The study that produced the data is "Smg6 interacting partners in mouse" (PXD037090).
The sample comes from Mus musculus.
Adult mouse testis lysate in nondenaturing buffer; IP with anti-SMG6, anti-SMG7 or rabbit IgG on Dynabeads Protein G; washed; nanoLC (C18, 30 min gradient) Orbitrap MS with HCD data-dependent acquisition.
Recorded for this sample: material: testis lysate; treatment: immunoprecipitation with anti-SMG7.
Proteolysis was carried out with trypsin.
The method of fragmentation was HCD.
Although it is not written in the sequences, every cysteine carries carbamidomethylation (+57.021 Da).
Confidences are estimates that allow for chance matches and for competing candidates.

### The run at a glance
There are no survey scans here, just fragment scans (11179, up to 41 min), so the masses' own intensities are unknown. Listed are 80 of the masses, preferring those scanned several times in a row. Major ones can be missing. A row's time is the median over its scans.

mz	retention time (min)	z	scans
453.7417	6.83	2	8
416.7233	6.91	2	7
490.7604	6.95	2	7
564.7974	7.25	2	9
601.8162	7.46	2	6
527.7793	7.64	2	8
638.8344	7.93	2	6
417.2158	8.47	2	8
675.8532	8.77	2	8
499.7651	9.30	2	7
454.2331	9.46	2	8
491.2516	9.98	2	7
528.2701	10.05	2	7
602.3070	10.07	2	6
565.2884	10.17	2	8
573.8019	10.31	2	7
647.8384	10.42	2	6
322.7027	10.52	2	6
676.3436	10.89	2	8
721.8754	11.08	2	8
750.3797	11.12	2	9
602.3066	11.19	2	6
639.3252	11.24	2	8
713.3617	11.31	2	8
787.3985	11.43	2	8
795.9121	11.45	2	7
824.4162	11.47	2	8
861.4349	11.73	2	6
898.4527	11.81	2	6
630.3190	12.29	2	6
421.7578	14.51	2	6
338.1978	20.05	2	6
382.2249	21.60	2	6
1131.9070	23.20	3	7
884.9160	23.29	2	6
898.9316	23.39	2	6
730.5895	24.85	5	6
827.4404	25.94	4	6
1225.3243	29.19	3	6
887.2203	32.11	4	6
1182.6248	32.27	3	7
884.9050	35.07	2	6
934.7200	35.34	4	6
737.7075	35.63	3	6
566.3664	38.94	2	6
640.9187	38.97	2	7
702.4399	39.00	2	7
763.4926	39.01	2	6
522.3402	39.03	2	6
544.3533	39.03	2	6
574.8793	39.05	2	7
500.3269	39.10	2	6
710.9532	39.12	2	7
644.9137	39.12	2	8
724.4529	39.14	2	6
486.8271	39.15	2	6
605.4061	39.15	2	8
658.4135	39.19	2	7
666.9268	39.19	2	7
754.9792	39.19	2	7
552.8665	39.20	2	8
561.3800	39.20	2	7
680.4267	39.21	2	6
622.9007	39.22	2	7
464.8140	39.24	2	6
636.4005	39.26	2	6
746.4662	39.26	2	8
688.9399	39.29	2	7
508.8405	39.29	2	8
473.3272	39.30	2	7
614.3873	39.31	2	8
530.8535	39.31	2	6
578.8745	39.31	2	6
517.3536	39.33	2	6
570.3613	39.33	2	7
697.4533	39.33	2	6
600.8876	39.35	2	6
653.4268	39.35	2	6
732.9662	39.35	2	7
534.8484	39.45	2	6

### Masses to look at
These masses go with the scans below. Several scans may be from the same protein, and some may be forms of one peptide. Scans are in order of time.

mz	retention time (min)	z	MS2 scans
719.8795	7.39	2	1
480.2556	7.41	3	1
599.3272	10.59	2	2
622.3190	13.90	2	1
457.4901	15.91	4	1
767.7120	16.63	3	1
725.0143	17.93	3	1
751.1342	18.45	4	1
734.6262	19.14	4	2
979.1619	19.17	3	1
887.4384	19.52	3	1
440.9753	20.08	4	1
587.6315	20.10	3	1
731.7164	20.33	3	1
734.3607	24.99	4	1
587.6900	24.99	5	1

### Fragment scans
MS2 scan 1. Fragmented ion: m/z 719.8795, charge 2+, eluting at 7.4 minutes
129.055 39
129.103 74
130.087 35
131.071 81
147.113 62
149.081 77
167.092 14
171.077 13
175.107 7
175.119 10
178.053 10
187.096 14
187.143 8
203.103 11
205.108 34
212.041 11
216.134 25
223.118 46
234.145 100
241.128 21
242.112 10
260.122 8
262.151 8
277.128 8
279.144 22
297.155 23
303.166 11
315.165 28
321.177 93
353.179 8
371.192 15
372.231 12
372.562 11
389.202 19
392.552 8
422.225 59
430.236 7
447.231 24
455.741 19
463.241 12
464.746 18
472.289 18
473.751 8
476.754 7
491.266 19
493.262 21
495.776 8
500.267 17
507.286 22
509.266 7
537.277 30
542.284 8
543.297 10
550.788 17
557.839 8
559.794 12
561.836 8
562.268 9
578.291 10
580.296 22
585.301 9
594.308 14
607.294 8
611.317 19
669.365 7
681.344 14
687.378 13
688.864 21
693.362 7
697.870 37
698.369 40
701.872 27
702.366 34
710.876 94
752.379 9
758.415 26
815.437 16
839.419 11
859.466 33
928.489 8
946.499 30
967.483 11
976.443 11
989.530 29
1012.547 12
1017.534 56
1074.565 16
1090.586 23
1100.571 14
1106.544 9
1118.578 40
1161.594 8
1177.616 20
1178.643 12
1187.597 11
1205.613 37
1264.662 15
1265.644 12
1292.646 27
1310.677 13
Matched peaks: 147.113 [y1 +K] | 234.145 [y2 +S] | 321.177 [y3 +S] | 422.225 [y4 +T] | 493.262 [y5 +A] | 580.296 [y6 +S] | 681.344 [y7 +T] | 752.379 [y8 +A] | 839.419 [y9 +S] | 203.103 [b2 +TT] | 472.289 [b4 +LR] | 687.378 [b6 +QS] | 758.415 [b7 +A] | 859.466 [b8 +T] | 430.236 [b8²⁺] | 946.499 [b9 +S] | 473.751 [b9²⁺] | 1017.534 [b10 +A] | 509.266 [b10²⁺] | 1118.578 [b11 +T] | 559.794 [b11²⁺] | 1205.613 [b12 +S] | 1292.646 [b13 +S] | 129.103 [y1-H2O] | 130.087 [y1-NH3] | 216.134 [y2-H2O] | 303.166 [y3-H2O] | 1106.544 [y11-NH3] | 928.489 [b9-H2O] | 464.746 [b9-H2O²⁺] | 500.267 [b10-H2O²⁺] | 1100.571 [b11-H2O] | 550.788 [b11-H2O²⁺] | 1187.597 [b12-H2O] | 594.308 [b12-H2O²⁺] | 175.107 [a2] | 1090.586 [a11] | 1177.616 [a12] | 710.876 [parent-H2O²⁺] | 242.112 [int SAT-H2O] | 260.122 [int SAT]
Putative peptide: TTLRQSATSATSSK
Reliability: very strong, 99%

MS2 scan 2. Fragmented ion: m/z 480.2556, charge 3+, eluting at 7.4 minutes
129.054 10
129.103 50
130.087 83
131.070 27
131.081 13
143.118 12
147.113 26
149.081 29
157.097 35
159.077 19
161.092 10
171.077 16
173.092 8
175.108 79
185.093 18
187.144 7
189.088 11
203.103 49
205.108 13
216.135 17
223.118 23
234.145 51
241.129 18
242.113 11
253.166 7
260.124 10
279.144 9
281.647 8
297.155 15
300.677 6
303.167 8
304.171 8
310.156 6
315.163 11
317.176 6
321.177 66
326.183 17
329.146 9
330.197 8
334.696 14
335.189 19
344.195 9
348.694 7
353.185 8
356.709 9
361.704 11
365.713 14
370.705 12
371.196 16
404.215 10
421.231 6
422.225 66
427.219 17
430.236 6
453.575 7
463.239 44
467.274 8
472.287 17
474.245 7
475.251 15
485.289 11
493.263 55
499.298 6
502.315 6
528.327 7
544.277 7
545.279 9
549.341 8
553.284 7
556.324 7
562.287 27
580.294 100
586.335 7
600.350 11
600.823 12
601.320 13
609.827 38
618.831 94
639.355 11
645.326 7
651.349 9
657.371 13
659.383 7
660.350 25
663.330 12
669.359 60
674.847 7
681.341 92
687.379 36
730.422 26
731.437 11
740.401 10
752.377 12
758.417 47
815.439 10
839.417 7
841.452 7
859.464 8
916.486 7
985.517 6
The same neutral mass as scan 1, in a different charge state and at about the same time. Shared peaks include that scan's y2, y3, y4, y5, y6, y7, y8 and y9.
Matched peaks: 147.113 [y1 +K] | 234.145 [y2 +S] | 321.177 [y3 +S] | 161.092 [y3²⁺] | 422.225 [y4 +T] | 493.263 [y5 +A] | 580.294 [y6 +S] | 681.341 [y7 +T] | 752.377 [y8 +A] | 839.417 [y9 +S] | 562.287 [y11²⁺ +RQ] | 618.831 [y12²⁺ +L] | 669.359 [y13²⁺ +T] | 203.103 [b2 +TT] | 472.287 [b4 +LR] | 600.350 [b5 +Q] | 300.677 [b5²⁺] | 687.379 [b6 +S] | 344.195 [b6²⁺] | 758.417 [b7 +A] | 859.464 [b8 +T] | 430.236 [b8²⁺] | 129.103 [y1-H2O] | 130.087 [y1-NH3] | 216.135 [y2-H2O] | 303.167 [y3-H2O] | 404.215 [y4-H2O] | 475.251 [y5-H2O] | 281.647 [y6-H2O²⁺] | 663.330 [y7-H2O] | 553.284 [y11-H2O²⁺] | 609.827 [y12-H2O²⁺] | 660.350 [y13-H2O²⁺] | 185.093 [b2-H2O] | 335.189 [b6-H2O²⁺] | 740.401 [b7-H2O] | 370.705 [b7-H2O²⁺] | 371.196 [b7-NH3²⁺] | 841.452 [b8-H2O] | 421.231 [b8-H2O²⁺] | 175.108 [a2] | 659.383 [a6] | 730.422 [a7] | 131.081 [int SA-CO] | 159.077 [int SA] | 171.077 [int TS-H2O] | 173.092 [int AT] | 189.088 [int TS] | 242.113 [int SAT-H2O] | 260.124 [int SAT] | 499.298 [int TLRQ]
Putative peptide: TTLRQSATSATSSK
Reliability: very strong, 99%

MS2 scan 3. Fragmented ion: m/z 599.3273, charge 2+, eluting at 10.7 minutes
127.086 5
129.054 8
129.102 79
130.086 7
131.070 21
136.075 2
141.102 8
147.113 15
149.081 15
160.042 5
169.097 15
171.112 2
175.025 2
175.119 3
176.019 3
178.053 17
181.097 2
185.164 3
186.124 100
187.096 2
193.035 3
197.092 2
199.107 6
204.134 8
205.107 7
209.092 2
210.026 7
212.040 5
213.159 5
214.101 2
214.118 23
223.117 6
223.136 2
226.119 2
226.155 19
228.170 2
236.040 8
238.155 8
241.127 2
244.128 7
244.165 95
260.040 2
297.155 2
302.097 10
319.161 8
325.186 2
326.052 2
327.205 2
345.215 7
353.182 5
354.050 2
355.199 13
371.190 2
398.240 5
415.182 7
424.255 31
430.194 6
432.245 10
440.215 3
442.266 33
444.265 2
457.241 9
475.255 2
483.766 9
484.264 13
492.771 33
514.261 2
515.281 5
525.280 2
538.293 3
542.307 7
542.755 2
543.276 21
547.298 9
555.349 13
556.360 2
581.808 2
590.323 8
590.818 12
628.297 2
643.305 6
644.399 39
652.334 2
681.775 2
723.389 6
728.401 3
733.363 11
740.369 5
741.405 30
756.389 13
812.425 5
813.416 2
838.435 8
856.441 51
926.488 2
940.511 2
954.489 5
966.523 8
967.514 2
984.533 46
Matched peaks: 147.113 [y1 +K] | 244.165 [y2 +P] | 345.215 [y3 +T] | 442.266 [y4 +P] | 555.349 [y5 +I] | 856.441 [y8 +DGE] | 984.533 [y9 +K] | 492.771 [y9²⁺] | 542.307 [y10²⁺ +V] | 214.118 [b2 +NV] | 457.241 [b4 +KD] | 514.261 [b5 +G] | 643.305 [b6 +E] | 756.389 [b7 +I] | 954.489 [b9 +PT] | 129.102 [y1-H2O] | 130.086 [y1-NH3] | 226.155 [y2-H2O] | 327.205 [y3-H2O] | 424.255 [y4-H2O] | 838.435 [y8-H2O] | 966.523 [y9-H2O] | 967.514 [y9-NH3] | 483.766 [y9-H2O²⁺] | 197.092 [b2-NH3] | 325.186 [b3-NH3] | 440.215 [b4-NH3] | 186.124 [a2] | 926.488 [a9] | 590.323 [parent-H2O²⁺] | 590.818 [parent-NH3²⁺] | 171.112 [int PT-CO] | 181.097 [int PT-H2O] | 199.107 [int PT] | 228.170 [int VK] | 244.128 [int KD] | 302.097 [int DGE] | 415.182 [int DGEI] | 430.194 [int KDGE]
Putative peptide: NVKDGEIPTPK
Reliability: very strong, 99%

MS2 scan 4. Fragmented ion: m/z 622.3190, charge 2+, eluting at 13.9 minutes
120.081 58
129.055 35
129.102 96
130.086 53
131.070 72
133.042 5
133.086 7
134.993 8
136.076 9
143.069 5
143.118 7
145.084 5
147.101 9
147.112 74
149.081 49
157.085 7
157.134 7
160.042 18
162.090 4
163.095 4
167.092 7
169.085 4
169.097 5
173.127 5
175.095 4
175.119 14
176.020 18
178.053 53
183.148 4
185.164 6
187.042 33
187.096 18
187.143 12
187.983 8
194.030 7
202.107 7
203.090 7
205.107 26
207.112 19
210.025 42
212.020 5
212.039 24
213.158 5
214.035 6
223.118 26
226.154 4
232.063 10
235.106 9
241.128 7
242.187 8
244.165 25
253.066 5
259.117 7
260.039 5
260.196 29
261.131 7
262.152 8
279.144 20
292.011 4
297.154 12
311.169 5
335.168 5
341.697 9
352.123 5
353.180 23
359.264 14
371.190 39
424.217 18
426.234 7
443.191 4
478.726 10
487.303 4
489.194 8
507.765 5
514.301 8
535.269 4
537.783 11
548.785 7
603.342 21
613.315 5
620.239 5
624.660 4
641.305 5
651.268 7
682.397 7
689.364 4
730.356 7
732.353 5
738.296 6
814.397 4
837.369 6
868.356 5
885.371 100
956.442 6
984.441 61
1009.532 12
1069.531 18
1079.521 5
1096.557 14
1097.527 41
Matched peaks: 147.112 [y1 +K] | 260.196 [y2 +L] | 359.264 [y3 +V] | 603.342 [y5 +ED] | 1009.532 [y8 +SYR] | 1096.557 [y9 +S] | 548.785 [y9²⁺] | 235.106 [b2 +FS] | 641.305 [b5 +SYR] | 885.371 [b7 +ED] | 443.191 [b7²⁺] | 984.441 [b8 +V] | 1097.527 [b9 +L] | 129.102 [y1-H2O] | 130.086 [y1-NH3] | 242.187 [y2-H2O] | 868.356 [b7-NH3] | 1079.521 [b9-H2O] | 207.112 [a2] | 956.442 [a8] | 1069.531 [a9] | 613.315 [parent-H2O²⁺] | 120.081 [F immonium] | 136.076 [Y immonium]
Putative peptide: FSSYREDVLK
Reliability: very strong, 99%

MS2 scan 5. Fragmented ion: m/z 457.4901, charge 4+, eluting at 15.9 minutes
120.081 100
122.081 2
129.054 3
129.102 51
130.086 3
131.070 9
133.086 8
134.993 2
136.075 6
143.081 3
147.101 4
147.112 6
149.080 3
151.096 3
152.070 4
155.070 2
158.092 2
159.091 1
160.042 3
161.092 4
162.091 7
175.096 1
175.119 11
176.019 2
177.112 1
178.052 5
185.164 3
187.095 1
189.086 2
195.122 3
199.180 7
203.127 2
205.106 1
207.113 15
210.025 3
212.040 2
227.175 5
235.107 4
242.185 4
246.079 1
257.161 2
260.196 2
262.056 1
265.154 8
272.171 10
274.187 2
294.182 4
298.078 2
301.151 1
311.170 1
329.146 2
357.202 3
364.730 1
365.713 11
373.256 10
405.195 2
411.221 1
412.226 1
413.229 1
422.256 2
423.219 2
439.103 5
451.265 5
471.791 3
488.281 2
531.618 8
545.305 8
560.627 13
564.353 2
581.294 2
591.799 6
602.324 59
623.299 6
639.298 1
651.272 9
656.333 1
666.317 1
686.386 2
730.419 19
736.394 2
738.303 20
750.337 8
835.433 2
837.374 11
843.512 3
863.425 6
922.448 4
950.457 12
Matched peaks: 175.119 [y1 +R] | 274.187 [y2 +V] | 373.256 [y3 +V] | 488.281 [y4 +D] | 545.305 [y5 +G] | 602.324 [y6 +G] | 730.419 [y7 +K] | 365.713 [y7²⁺] | 422.256 [y8²⁺ +L] | 471.791 [y9²⁺ +V] | 531.618 [y14³⁺] | 560.627 [y15³⁺ +S] | 235.107 [b2 +FS] | 158.092 [y1-NH3] | 257.161 [y2-NH3] | 357.202 [y7-NH3²⁺] | 623.299 [b5-H2O] | 207.113 [a2] | 242.185 [int LK] | 329.146 [int GGDV] | 120.081 [F immonium] | 136.075 [Y immonium]
Putative peptide: FSSYREDVLKGGDVVR
Reliability: very strong, 99%

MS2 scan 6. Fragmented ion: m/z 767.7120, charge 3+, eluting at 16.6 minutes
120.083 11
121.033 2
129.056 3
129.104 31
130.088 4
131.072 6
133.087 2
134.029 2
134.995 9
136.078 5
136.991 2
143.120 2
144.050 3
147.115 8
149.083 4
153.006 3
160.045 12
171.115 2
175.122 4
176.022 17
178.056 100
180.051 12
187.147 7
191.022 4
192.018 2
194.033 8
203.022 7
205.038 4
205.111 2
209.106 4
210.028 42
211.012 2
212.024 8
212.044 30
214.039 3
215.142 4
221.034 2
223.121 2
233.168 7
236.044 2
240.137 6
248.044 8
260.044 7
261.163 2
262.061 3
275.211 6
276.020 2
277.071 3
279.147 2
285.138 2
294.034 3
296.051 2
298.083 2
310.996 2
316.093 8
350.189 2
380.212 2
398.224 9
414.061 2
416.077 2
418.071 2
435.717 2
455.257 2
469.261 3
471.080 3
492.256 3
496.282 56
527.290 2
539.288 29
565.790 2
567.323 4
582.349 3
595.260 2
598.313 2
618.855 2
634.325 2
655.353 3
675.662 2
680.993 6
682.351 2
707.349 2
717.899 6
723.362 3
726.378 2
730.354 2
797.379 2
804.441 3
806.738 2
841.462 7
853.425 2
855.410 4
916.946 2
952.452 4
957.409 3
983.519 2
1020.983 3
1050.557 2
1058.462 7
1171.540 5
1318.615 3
Matched peaks: 147.115 [y1 +K] | 275.211 [y2 +K] | 567.323 [y4 +YE] | 682.351 [y5 +D] | 797.379 [y6 +D] | 957.409 [y7 +C] | 1058.462 [y8 +T] | 1171.540 [y9 +L] | 1318.615 [y10 +F] | 952.452 [y15²⁺] | 1020.983 [y16²⁺ +H] | 680.993 [y16³⁺] | 261.163 [b2 +LF] | 398.224 [b3 +H] | 469.261 [b4 +A] | 855.410 [b7 +EQE] | 492.256 [b8²⁺ +K] | 565.790 [b9²⁺ +F] | 129.104 [y1-H2O] | 130.088 [y1-NH3] | 380.212 [b3-H2O] | 233.168 [a2] | 120.083 [F immonium] | 136.078 [Y immonium]
Putative peptide: LFHAEQEKFLTCDDYEKK
Reliability: strong, 90%

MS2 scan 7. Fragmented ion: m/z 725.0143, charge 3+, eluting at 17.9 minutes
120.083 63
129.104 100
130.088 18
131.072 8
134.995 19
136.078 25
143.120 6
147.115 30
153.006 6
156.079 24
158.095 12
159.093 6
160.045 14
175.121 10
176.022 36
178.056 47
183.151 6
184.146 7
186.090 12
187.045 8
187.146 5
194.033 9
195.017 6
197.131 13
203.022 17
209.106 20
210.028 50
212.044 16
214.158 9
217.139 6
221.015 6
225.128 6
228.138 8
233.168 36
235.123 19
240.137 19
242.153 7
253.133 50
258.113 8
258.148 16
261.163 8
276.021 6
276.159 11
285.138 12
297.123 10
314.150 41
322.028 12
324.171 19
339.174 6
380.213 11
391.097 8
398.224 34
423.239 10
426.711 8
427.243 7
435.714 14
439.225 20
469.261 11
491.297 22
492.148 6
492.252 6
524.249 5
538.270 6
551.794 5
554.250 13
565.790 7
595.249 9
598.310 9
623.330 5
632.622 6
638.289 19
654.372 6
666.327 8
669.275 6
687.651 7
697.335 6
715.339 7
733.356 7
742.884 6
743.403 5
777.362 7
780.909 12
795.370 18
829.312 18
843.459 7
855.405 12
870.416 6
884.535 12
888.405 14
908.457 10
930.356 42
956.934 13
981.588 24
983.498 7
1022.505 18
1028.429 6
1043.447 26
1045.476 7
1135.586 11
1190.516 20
Against scan 6, the neutral mass is about 128.09 Da lighter. Shared peaks include scan 6's b2, b3, b4, b7, b8²⁺, b9²⁺ and y1. Moved by the same mass: scan 6's y4 to 439.225 (y3 here), y5 to 554.250 (y4 here), y6 to 669.275 (y5 here), y7 to 829.312 (y6 here), y8 to 930.356 (y7 here).
Matched peaks: 147.115 [y1 +K] | 276.159 [y2 +E] | 439.225 [y3 +Y] | 554.250 [y4 +D] | 669.275 [y5 +D] | 829.312 [y6 +C] | 930.356 [y7 +T] | 1043.447 [y8 +L] | 1190.516 [y9 +F] | 888.405 [y14²⁺] | 956.934 [y15²⁺ +H] | 638.289 [y15³⁺] | 261.163 [b2 +LF] | 398.224 [b3 +H] | 469.261 [b4 +A] | 598.310 [b5 +E] | 855.405 [b7 +QE] | 983.498 [b8 +K] | 492.252 [b8²⁺] | 565.790 [b9²⁺ +F] | 129.104 [y1-H2O] | 130.088 [y1-NH3] | 258.148 [y2-H2O] | 380.213 [b3-H2O] | 233.168 [a2] | 391.097 [int CDD] | 492.148 [int TCDD] | 120.083 [F immonium] | 136.078 [Y immonium]
Putative peptide: LFHAEQEKFLTCDDYEK
Reliability: strong, 90%
Another precursor seems to contribute: NAQLNIEQDVAPH/2 at m/z 724.87, with 156.079 [y1] | 186.090 [b2] | 253.133 [y2] | 314.150 [b3] | 324.171 [y3] | 423.239 [y4] | 538.270 [y5] | 666.327 [y6] | 795.370 [y7] | 908.457 [y8] | 1022.505 [y9] | 1135.586 [y10]

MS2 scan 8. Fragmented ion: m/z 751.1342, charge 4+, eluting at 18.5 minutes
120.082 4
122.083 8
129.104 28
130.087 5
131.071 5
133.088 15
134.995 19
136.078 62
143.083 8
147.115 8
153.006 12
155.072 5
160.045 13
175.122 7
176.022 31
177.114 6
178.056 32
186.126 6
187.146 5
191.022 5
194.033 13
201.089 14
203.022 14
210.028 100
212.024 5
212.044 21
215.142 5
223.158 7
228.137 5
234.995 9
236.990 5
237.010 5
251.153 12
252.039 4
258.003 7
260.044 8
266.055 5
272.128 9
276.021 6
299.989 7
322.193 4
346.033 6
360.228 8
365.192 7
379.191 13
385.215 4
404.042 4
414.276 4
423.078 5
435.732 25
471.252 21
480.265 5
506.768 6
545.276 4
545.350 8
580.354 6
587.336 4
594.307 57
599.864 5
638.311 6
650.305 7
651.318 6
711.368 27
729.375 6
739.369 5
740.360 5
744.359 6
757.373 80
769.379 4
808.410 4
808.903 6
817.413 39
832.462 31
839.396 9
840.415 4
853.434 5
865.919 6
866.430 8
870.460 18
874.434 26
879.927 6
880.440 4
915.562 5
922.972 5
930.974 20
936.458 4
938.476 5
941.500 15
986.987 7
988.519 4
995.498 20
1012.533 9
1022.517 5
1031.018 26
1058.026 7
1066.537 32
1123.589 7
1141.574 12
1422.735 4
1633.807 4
Matched peaks: 147.115 [y1 +K] | 360.228 [y3 +NV] | 545.350 [y5 +GK] | 711.368 [y12²⁺] | 1633.807 [y14 +PD] | 817.413 [y14²⁺] | 545.276 [y14³⁺] | 874.434 [y15²⁺ +N] | 930.974 [y16²⁺ +L] | 995.498 [y17²⁺ +E] | 1031.018 [y18²⁺ +A] | 1066.537 [y19²⁺ +A] | 251.153 [b2 +HL] | 322.193 [b3 +A] | 480.265 [b5 +TG] | 594.307 [b6 +N] | 757.373 [b7 +Y] | 379.191 [b7²⁺] | 870.460 [b8 +L] | 435.732 [b8²⁺] | 941.500 [b9 +A] | 471.252 [b9²⁺] | 1012.533 [b10 +A] | 506.768 [b10²⁺] | 1141.574 [b11 +E] | 129.104 [y1-H2O] | 130.087 [y1-NH3] | 808.410 [y14-H2O²⁺] | 808.903 [y14-NH3²⁺] | 865.919 [y15-NH3²⁺] | 986.987 [y17-NH3²⁺] | 1058.026 [y19-NH3²⁺] | 739.369 [b7-H2O] | 853.434 [b8-NH3] | 223.158 [a2] | 729.375 [a7] | 143.083 [int AA] | 186.126 [int GK] | 201.089 [int AE] | 228.137 [int LN] | 272.128 [int AAE] | 385.215 [int LAAE] | 136.078 [Y immonium]
Putative peptide: HLATGNYLAAELNPDYRDAQNEGKNVK
Reliability: strong, 90%

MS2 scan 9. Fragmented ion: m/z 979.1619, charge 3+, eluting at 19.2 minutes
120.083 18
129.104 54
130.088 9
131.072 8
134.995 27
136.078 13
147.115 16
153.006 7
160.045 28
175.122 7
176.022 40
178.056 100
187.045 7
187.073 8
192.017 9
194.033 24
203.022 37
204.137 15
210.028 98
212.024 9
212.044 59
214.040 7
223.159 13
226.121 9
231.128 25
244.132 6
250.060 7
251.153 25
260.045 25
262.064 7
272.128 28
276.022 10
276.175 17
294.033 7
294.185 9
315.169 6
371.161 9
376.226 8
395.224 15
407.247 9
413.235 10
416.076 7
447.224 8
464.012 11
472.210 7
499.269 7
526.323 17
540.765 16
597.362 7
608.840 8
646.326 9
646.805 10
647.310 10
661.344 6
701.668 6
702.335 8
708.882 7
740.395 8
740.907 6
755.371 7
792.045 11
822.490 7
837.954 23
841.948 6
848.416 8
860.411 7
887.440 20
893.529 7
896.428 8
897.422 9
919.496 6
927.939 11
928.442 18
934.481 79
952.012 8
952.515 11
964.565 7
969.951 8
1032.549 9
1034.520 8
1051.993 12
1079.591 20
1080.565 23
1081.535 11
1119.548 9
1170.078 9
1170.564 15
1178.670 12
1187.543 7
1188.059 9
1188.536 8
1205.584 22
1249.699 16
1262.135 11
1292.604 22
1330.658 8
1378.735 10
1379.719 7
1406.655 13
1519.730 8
Matched peaks: 147.115 [y1 +K] | 204.137 [y2 +G] | 447.224 [y4 +NE] | 646.326 [y6 +AQ] | 540.765 [y9²⁺ +YRD] | 1292.604 [y11 +PD] | 646.805 [y11²⁺] | 1406.655 [y12 +N] | 1519.730 [y13 +L] | 860.411 [y15²⁺ +AE] | 1119.548 [y20²⁺] | 1205.584 [y22²⁺ +AT] | 1262.135 [y23²⁺ +L] | 1330.658 [y24²⁺ +H] | 887.440 [y24³⁺] | 276.175 [b2 +FK] | 413.235 [b3 +H] | 526.323 [b4 +L] | 597.362 [b5 +A] | 1032.549 [b9] | 608.840 [b11²⁺ +LA] | 708.882 [b13²⁺ +AE] | 129.104 [y1-H2O] | 130.088 [y1-NH3] | 315.169 [y3-H2O] | 395.224 [b3-H2O] | 120.083 [F immonium] | 136.078 [Y immonium] | 647.310 [y11²⁺+i]
Putative peptide: FKHLATGNYLAAELNPDYRDAQNEGK
Reliability: strong, 90%

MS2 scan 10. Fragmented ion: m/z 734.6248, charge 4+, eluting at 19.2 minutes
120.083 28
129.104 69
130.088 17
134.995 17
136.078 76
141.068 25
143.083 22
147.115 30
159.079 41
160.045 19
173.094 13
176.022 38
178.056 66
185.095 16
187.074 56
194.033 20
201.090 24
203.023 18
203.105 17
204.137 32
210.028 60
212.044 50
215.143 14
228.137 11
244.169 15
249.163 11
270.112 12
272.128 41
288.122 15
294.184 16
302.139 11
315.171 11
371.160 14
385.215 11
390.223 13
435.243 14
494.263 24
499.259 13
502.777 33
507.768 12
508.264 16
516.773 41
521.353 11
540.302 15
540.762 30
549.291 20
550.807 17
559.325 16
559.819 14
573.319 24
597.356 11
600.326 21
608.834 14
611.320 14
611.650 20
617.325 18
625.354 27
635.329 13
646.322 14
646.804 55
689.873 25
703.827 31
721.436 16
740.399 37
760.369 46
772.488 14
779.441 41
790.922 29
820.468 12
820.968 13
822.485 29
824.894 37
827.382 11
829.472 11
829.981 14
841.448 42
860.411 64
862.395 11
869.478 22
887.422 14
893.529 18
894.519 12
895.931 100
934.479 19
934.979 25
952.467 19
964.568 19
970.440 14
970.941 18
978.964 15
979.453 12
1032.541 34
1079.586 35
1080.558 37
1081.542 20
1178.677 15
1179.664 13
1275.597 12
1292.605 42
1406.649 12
The same neutral mass as scan 9, at another charge and at about the same time. Recurring here: that scan's y1, y2, y6, y9²⁺, y11, y11²⁺, y12 and y15²⁺.
Matched peaks: 147.115 [y1 +K] | 204.137 [y2 +G] | 646.322 [y6] | 540.762 [y9²⁺ +YRD] | 1292.605 [y11 +PD] | 646.804 [y11²⁺] | 1406.649 [y12 +N] | 703.827 [y12²⁺] | 760.369 [y13²⁺ +L] | 824.894 [y14²⁺ +E] | 860.411 [y15²⁺ +A] | 895.931 [y16²⁺ +A] | 952.467 [y17²⁺ +L] | 597.356 [b5] | 869.478 [b8 +TGN] | 435.243 [b8²⁺] | 1032.541 [b9 +Y] | 516.773 [b9²⁺] | 573.319 [b10²⁺ +L] | 608.834 [b11²⁺ +A] | 129.104 [y1-H2O] | 130.088 [y1-NH3] | 315.171 [y3-H2O] | 507.768 [b9-H2O²⁺] | 508.264 [b9-NH3²⁺] | 600.326 [b11-NH3²⁺] | 272.128 [int AAE] | 385.215 [int LAAE] | 120.083 [F immonium] | 136.078 [Y immonium]
Putative peptide: FKHLATGNYLAAELNPDYRDAQNEGK
Reliability: strong, 90%

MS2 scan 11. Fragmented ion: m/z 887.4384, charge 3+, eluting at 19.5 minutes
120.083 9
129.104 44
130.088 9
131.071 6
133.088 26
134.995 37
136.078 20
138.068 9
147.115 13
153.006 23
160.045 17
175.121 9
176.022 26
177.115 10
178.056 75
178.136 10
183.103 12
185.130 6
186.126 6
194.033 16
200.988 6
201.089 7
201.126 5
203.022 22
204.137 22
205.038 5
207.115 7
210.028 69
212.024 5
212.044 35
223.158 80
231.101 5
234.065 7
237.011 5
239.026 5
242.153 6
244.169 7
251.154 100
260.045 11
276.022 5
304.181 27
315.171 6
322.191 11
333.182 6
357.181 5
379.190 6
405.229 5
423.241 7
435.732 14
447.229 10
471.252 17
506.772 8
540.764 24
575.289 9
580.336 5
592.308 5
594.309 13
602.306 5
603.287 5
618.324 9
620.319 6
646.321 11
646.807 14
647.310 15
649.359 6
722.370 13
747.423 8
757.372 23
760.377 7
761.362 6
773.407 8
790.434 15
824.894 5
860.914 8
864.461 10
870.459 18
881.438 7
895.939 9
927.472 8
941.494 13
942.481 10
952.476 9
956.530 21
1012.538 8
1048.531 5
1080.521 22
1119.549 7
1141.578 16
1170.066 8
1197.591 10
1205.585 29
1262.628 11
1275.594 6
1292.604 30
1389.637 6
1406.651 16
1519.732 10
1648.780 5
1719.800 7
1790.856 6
Compared with scan 9, this peptide measures about 275.17 Da lighter. The peaks in common include that scan's y6, y9²⁺, y11, y11²⁺, y12, y13, y20²⁺ and y22²⁺. Moved by the same mass, divided by the ion's charge: scan 9's b4 to 251.154 (b2 here), b5 to 322.191 (b3 here), b9 to 757.372 (b7 here), b11²⁺ to 471.252 (b9²⁺ here).
Matched peaks: 147.115 [y1 +K] | 204.137 [y2 +G] | 333.182 [y3 +E] | 447.229 [y4 +N] | 575.289 [y5 +Q] | 646.321 [y6 +A] | 1080.521 [y9 +YRD] | 540.764 [y9²⁺] | 1292.604 [y11 +PD] | 646.807 [y11²⁺] | 1406.651 [y12 +N] | 1519.732 [y13 +L] | 760.377 [y13²⁺] | 1648.780 [y14 +E] | 824.894 [y14²⁺] | 1790.856 [y16 +AA] | 895.939 [y16²⁺] | 952.476 [y17²⁺ +L] | 1119.549 [y20²⁺ +GNY] | 1170.066 [y21²⁺ +T] | 1205.585 [y22²⁺ +A] | 251.154 [b2 +HL] | 322.191 [b3 +A] | 423.241 [b4 +T] | 594.309 [b6 +GN] | 757.372 [b7 +Y] | 379.190 [b7²⁺] | 870.459 [b8 +L] | 435.732 [b8²⁺] | 941.494 [b9 +A] | 471.252 [b9²⁺] | 1012.538 [b10 +A] | 506.772 [b10²⁺] | 1141.578 [b11 +E] | 129.104 [y1-H2O] | 130.088 [y1-NH3] | 186.126 [y2-H2O] | 315.171 [y3-H2O] | 304.181 [b3-H2O] | 405.229 [b4-H2O] | 223.158 [a2] | 881.438 [parent-H2O³⁺] | 185.130 [int LA] | 201.089 [int AE] | 357.181 [int ELN] | 136.078 [Y immonium] | 647.310 [y11²⁺+i]
Putative peptide: HLATGNYLAAELNPDYRDAQNEGK
Reliability: strong, 90%

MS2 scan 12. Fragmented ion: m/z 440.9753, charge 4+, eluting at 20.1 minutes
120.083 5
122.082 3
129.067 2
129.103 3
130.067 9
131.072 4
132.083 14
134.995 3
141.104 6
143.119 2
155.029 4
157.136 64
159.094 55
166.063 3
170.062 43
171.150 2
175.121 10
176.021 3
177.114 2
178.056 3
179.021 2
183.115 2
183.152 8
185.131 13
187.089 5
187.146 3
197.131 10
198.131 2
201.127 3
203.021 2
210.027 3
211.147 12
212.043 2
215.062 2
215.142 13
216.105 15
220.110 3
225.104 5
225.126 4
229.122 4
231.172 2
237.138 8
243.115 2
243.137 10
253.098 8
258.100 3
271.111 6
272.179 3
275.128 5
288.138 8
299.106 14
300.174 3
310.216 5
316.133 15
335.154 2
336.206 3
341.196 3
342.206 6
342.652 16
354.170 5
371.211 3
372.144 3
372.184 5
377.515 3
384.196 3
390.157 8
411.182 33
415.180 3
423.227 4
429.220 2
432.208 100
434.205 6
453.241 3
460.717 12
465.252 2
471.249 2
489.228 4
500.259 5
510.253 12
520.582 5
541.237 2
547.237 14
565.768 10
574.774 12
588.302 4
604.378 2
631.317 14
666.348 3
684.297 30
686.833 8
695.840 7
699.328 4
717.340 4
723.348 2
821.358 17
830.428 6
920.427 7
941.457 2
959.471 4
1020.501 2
Matched peaks: 175.121 [y1 +R] | 335.154 [y2 +C] | 432.208 [y3 +P] | 547.237 [y4 +D] | 684.297 [y5 +H] | 342.652 [y5²⁺] | 821.358 [y6 +H] | 411.182 [y6²⁺] | 920.427 [y7 +V] | 460.717 [y7²⁺] | 510.253 [y8²⁺ +V] | 574.774 [y9²⁺ +E] | 631.317 [y10²⁺ +I] | 695.840 [y11²⁺ +E] | 185.131 [b2 +AL] | 371.211 [b3 +W] | 500.259 [b4 +E] | 415.180 [y3-NH3] | 565.768 [y9-H2O²⁺] | 686.833 [y11-H2O²⁺] | 157.136 [a2] | 201.127 [int EV-CO] | 215.142 [int EI-CO] | 225.126 [int EI-H2O] | 229.122 [int EV] | 237.138 [int VH] | 243.137 [int EI] | 253.098 [int HD] | 272.179 [int LW-CO] | 275.128 [int HH] | 288.138 [int WE-CO] | 300.174 [int LW] | 316.133 [int WE] | 336.206 [int VVH] | 342.206 [int IEV] | 354.170 [int EIE-H2O] | 372.184 [int EIE] | 390.157 [int HHD] | 429.220 [int LWE] | 465.252 [int EVVH] | 471.249 [int EIEV] | 489.228 [int VHHD] | 159.094 [W immonium]
Putative peptide: ALWEIEVVHHDPCR
Reliability: strong, 90%

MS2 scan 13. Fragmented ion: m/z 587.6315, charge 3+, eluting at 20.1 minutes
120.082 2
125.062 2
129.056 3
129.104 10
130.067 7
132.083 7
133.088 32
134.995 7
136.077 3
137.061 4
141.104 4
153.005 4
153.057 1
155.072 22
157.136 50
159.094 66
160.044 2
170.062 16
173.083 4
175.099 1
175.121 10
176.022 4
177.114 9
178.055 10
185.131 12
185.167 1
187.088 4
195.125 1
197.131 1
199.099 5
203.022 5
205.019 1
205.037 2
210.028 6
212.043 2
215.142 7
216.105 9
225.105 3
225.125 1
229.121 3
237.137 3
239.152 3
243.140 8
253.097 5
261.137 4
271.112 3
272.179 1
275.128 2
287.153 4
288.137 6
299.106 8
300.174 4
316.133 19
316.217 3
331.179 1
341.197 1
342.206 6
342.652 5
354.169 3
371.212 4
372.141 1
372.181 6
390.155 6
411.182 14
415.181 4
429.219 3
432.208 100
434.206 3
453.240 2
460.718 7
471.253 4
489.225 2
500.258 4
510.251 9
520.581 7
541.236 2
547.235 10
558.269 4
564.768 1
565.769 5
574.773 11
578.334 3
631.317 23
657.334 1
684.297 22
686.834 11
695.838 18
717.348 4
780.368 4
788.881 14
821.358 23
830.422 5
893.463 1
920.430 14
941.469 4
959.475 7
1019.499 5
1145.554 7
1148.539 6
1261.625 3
Same neutral mass as scan 12, in a different charge state and at about the same time. The peaks in common include scan 12's y6, y6²⁺, y7, y7²⁺, y8²⁺, y9²⁺, y10²⁺ and y11²⁺.
Matched peaks: 175.121 [y1 +R] | 432.208 [y3 +PC] | 547.235 [y4 +D] | 684.297 [y5 +H] | 342.652 [y5²⁺] | 821.358 [y6 +H] | 411.182 [y6²⁺] | 920.430 [y7 +V] | 460.718 [y7²⁺] | 1019.499 [y8 +V] | 510.251 [y8²⁺] | 1148.539 [y9 +E] | 574.773 [y9²⁺] | 1261.625 [y10 +I] | 631.317 [y10²⁺] | 695.838 [y11²⁺ +E] | 788.881 [y12²⁺ +W] | 185.131 [b2 +AL] | 371.212 [b3 +W] | 500.258 [b4 +E] | 415.181 [y3-NH3] | 565.769 [y9-H2O²⁺] | 686.834 [y11-H2O²⁺] | 780.368 [y12-NH3²⁺] | 157.136 [a2] | 229.121 [int EV] | 237.137 [int VH] | 253.097 [int HD] | 272.179 [int LW-CO] | 275.128 [int HH] | 288.137 [int WE-CO] | 300.174 [int LW] | 316.133 [int WE] | 342.206 [int IEV] | 354.169 [int EIE-H2O] | 372.181 [int EIE] | 390.155 [int HHD] | 429.219 [int LWE] | 471.253 [int EIEV] | 489.225 [int VHHD] | 159.094 [W immonium]
Putative peptide: ALWEIEVVHHDPCR
Reliability: strong, 90%

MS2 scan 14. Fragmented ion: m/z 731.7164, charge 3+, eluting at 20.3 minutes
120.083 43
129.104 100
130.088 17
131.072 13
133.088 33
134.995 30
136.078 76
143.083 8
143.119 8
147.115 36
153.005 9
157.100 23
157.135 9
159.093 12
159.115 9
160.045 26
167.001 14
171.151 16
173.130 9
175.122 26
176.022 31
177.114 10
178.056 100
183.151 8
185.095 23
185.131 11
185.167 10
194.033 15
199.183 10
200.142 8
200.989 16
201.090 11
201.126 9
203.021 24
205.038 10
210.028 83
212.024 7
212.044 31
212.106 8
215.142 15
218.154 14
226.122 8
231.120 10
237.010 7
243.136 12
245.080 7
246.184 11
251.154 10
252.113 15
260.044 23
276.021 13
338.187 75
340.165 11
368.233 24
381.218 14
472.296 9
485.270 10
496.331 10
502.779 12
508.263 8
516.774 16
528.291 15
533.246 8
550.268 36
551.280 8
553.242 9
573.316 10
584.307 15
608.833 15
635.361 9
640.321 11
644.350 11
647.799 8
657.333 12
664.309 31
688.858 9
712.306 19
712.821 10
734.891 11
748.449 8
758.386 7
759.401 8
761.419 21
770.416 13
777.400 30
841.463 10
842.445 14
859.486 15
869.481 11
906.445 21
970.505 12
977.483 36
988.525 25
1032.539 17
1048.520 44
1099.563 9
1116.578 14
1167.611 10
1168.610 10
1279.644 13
Compared with scan 9, this peptide measures about 742.34 Da lighter. Recurring here: scan 9's b9 and b11²⁺. Moved by the same mass: scan 9's y11 to 550.268 (y4 here), y12 to 664.309 (y5 here), y13 to 777.400 (y6 here).
Matched peaks: 175.122 [y1 +R] | 338.187 [y2 +Y] | 550.268 [y4 +PD] | 664.309 [y5 +N] | 777.400 [y6 +L] | 906.445 [y7 +E] | 977.483 [y8 +A] | 1048.520 [y9 +A] | 869.481 [b8] | 1032.539 [b9 +Y] | 516.774 [b9²⁺] | 573.316 [b10²⁺ +L] | 608.833 [b11²⁺ +A] | 644.350 [b12²⁺ +A] | 533.246 [y4-NH3] | 508.263 [b9-NH3²⁺] | 120.083 [F immonium] | 136.078 [Y immonium]
Putative peptide: FKHLATGNYLAAELNPDYR
Reliability: strong, 90%
Another precursor seems to contribute: HNKELQTMLKPGGQVDGDEALEFYAK/4 at m/z 730.37, with 147.115 [y1] | 218.154 [y2] | 252.113 [b2] | 381.218 [y3] | 528.291 [y4] | 657.333 [y5] | 770.416 [y6] | 970.505 [y8]

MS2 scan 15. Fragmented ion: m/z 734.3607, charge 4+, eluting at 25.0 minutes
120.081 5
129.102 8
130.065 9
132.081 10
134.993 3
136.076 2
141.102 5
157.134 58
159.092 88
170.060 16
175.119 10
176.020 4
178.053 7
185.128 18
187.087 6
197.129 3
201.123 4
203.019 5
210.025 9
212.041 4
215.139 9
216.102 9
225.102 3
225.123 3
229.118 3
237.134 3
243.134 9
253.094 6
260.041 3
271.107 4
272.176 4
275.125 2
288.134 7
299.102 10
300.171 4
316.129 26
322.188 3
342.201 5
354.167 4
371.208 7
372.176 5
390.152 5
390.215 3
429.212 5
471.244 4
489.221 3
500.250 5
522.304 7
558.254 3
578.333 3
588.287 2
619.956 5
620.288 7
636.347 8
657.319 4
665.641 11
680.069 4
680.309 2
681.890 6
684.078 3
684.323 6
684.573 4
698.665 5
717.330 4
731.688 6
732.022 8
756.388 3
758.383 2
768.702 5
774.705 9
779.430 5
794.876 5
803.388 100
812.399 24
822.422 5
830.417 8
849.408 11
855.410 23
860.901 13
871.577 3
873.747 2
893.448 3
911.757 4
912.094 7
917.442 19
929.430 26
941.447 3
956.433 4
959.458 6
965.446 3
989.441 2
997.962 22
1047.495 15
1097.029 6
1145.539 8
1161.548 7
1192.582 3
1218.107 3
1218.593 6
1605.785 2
Against scan 13, the neutral mass is about 1173.54 Da heavier. Recurring here: scan 13's b2, b3, b4 and y1. Moved by the same mass, divided by the ion's charge: scan 13's y5²⁺ to 929.430 (y16²⁺ here), y6²⁺ to 997.962 (y17²⁺ here), y7²⁺ to 1047.495 (y18²⁺ here), y8²⁺ to 1097.029 (y19²⁺ here), y9²⁺ to 1161.548 (y20²⁺ here).
Matched peaks: 175.119 [y1 +R] | 322.188 [y2 +F] | 522.304 [y4 +SL] | 636.347 [y5 +N] | 822.422 [y6 +W] | 1192.582 [y11] | 803.388 [y14²⁺ +PCR] | 860.901 [y15²⁺ +D] | 929.430 [y16²⁺ +H] | 619.956 [y16³⁺] | 997.962 [y17²⁺ +H] | 665.641 [y17³⁺] | 1047.495 [y18²⁺ +V] | 698.665 [y18³⁺] | 1097.029 [y19²⁺ +V] | 731.688 [y19³⁺] | 1161.548 [y20²⁺ +E] | 774.705 [y20³⁺] | 812.399 [y21³⁺ +I] | 855.410 [y22³⁺ +E] | 917.442 [y23³⁺ +W] | 185.128 [b2 +AL] | 371.208 [b3 +W] | 500.250 [b4 +E] | 588.287 [y11-NH3²⁺] | 794.876 [y14-NH3²⁺] | 989.441 [y17-NH3²⁺] | 157.134 [a2] | 201.123 [int SL] | 215.139 [int EI-CO] | 225.123 [int EI-H2O] | 229.118 [int EV] | 237.134 [int VH] | 243.134 [int EI] | 253.094 [int HD] | 272.176 [int LW-CO] | 275.125 [int HH] | 288.134 [int WE-CO] | 300.171 [int LW] | 316.129 [int WE] | 342.201 [int IEV] | 354.167 [int EIE-H2O] | 372.176 [int EIE] | 390.152 [int HHD] | 429.212 [int LWE] | 471.244 [int EIEV] | 489.221 [int VHHD] | 558.254 [int WEIE] | 120.081 [F immonium] | 159.092 [W immonium] | 620.288 [y16³⁺+i] | 732.022 [y19³⁺+i]
Putative peptide: ALWEIEVVHHDPCRGGAGQWNSLFR
Reliability: very strong, 99%

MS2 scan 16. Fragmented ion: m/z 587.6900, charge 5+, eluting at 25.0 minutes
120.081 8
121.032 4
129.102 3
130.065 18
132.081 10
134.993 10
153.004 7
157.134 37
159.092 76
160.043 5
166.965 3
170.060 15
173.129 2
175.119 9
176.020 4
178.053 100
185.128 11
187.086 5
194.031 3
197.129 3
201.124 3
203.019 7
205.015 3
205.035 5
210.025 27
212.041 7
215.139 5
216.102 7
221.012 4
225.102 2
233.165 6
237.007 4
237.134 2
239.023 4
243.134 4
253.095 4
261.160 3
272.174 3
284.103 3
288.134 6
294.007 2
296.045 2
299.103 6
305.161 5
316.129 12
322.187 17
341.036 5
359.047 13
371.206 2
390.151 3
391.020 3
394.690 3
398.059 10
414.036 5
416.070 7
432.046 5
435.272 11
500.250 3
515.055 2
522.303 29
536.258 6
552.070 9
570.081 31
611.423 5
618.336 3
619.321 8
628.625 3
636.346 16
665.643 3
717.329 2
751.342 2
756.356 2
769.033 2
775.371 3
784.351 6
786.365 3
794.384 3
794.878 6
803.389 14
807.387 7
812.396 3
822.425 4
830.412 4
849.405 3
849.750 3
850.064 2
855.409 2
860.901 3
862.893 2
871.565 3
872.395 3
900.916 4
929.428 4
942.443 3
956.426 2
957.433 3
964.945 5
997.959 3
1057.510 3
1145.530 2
Same neutral mass as scan 15, at another charge and at about the same time. The peaks in common include that scan's y6, y14²⁺, y15²⁺, y16²⁺, y17²⁺, y17³⁺, y21³⁺ and y22³⁺.
Matched peaks: 175.119 [y1 +R] | 322.187 [y2 +F] | 435.272 [y3 +L] | 522.303 [y4 +S] | 636.346 [y5 +N] | 822.425 [y6 +W] | 803.389 [y14²⁺] | 860.901 [y15²⁺ +D] | 929.428 [y16²⁺ +H] | 997.959 [y17²⁺ +H] | 665.643 [y17³⁺] | 812.396 [y21³⁺] | 855.409 [y22³⁺ +E] | 185.128 [b2 +AL] | 371.206 [b3 +W] | 500.250 [b4 +E] | 305.161 [y2-NH3] | 618.336 [y5-H2O] | 619.321 [y5-NH3] | 794.384 [y14-H2O²⁺] | 794.878 [y14-NH3²⁺] | 157.134 [a2] | 390.151 [int HHD] | 120.081 [F immonium] | 159.092 [W immonium]
Putative peptide: ALWEIEVVHHDPCRGGAGQWNSLFR
Reliability: very strong, 99%

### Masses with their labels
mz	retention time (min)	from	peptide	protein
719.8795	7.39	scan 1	TTLRQSATSATSSK	Itpr2
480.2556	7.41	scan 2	TTLRQSATSATSSK	Itpr2
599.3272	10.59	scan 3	NVKDGEIPTPK	Itpr2
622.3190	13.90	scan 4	FSSYREDVLK	Itpr2
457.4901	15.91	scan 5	FSSYREDVLKGGDVVR	Itpr2
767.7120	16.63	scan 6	LFHAEQEKFLTCDDYEKK	Itpr2
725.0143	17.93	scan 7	LFHAEQEKFLTCDDYEK	Itpr2
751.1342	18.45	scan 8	HLATGNYLAAELNPDYRDAQNEGKNVK	Itpr2
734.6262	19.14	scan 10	FKHLATGNYLAAELNPDYRDAQNEGK	Itpr2
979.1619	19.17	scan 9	FKHLATGNYLAAELNPDYRDAQNEGK	Itpr2
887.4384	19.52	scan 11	HLATGNYLAAELNPDYRDAQNEGK	Itpr2
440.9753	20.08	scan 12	ALWEIEVVHHDPCR	Itpr2
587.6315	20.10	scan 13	ALWEIEVVHHDPCR	Itpr2
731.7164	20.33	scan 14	FKHLATGNYLAAELNPDYR	Itpr2
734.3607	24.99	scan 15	ALWEIEVVHHDPCRGGAGQWNSLFR	Itpr2
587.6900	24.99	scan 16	ALWEIEVVHHDPCRGGAGQWNSLFR	Itpr2

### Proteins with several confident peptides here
- Scans 1, 2, 3, 4, 5, 6, 7, 8, 9, 10, 11, 12, 13, 14, 15 and 16: 12 peptides of Inositol 1,4,5-trisphosphate-gated calcium channel ITPR2 (Itpr2, Q9Z329). These scans cover residues 226-259 and 266-341 of its 2701 residues.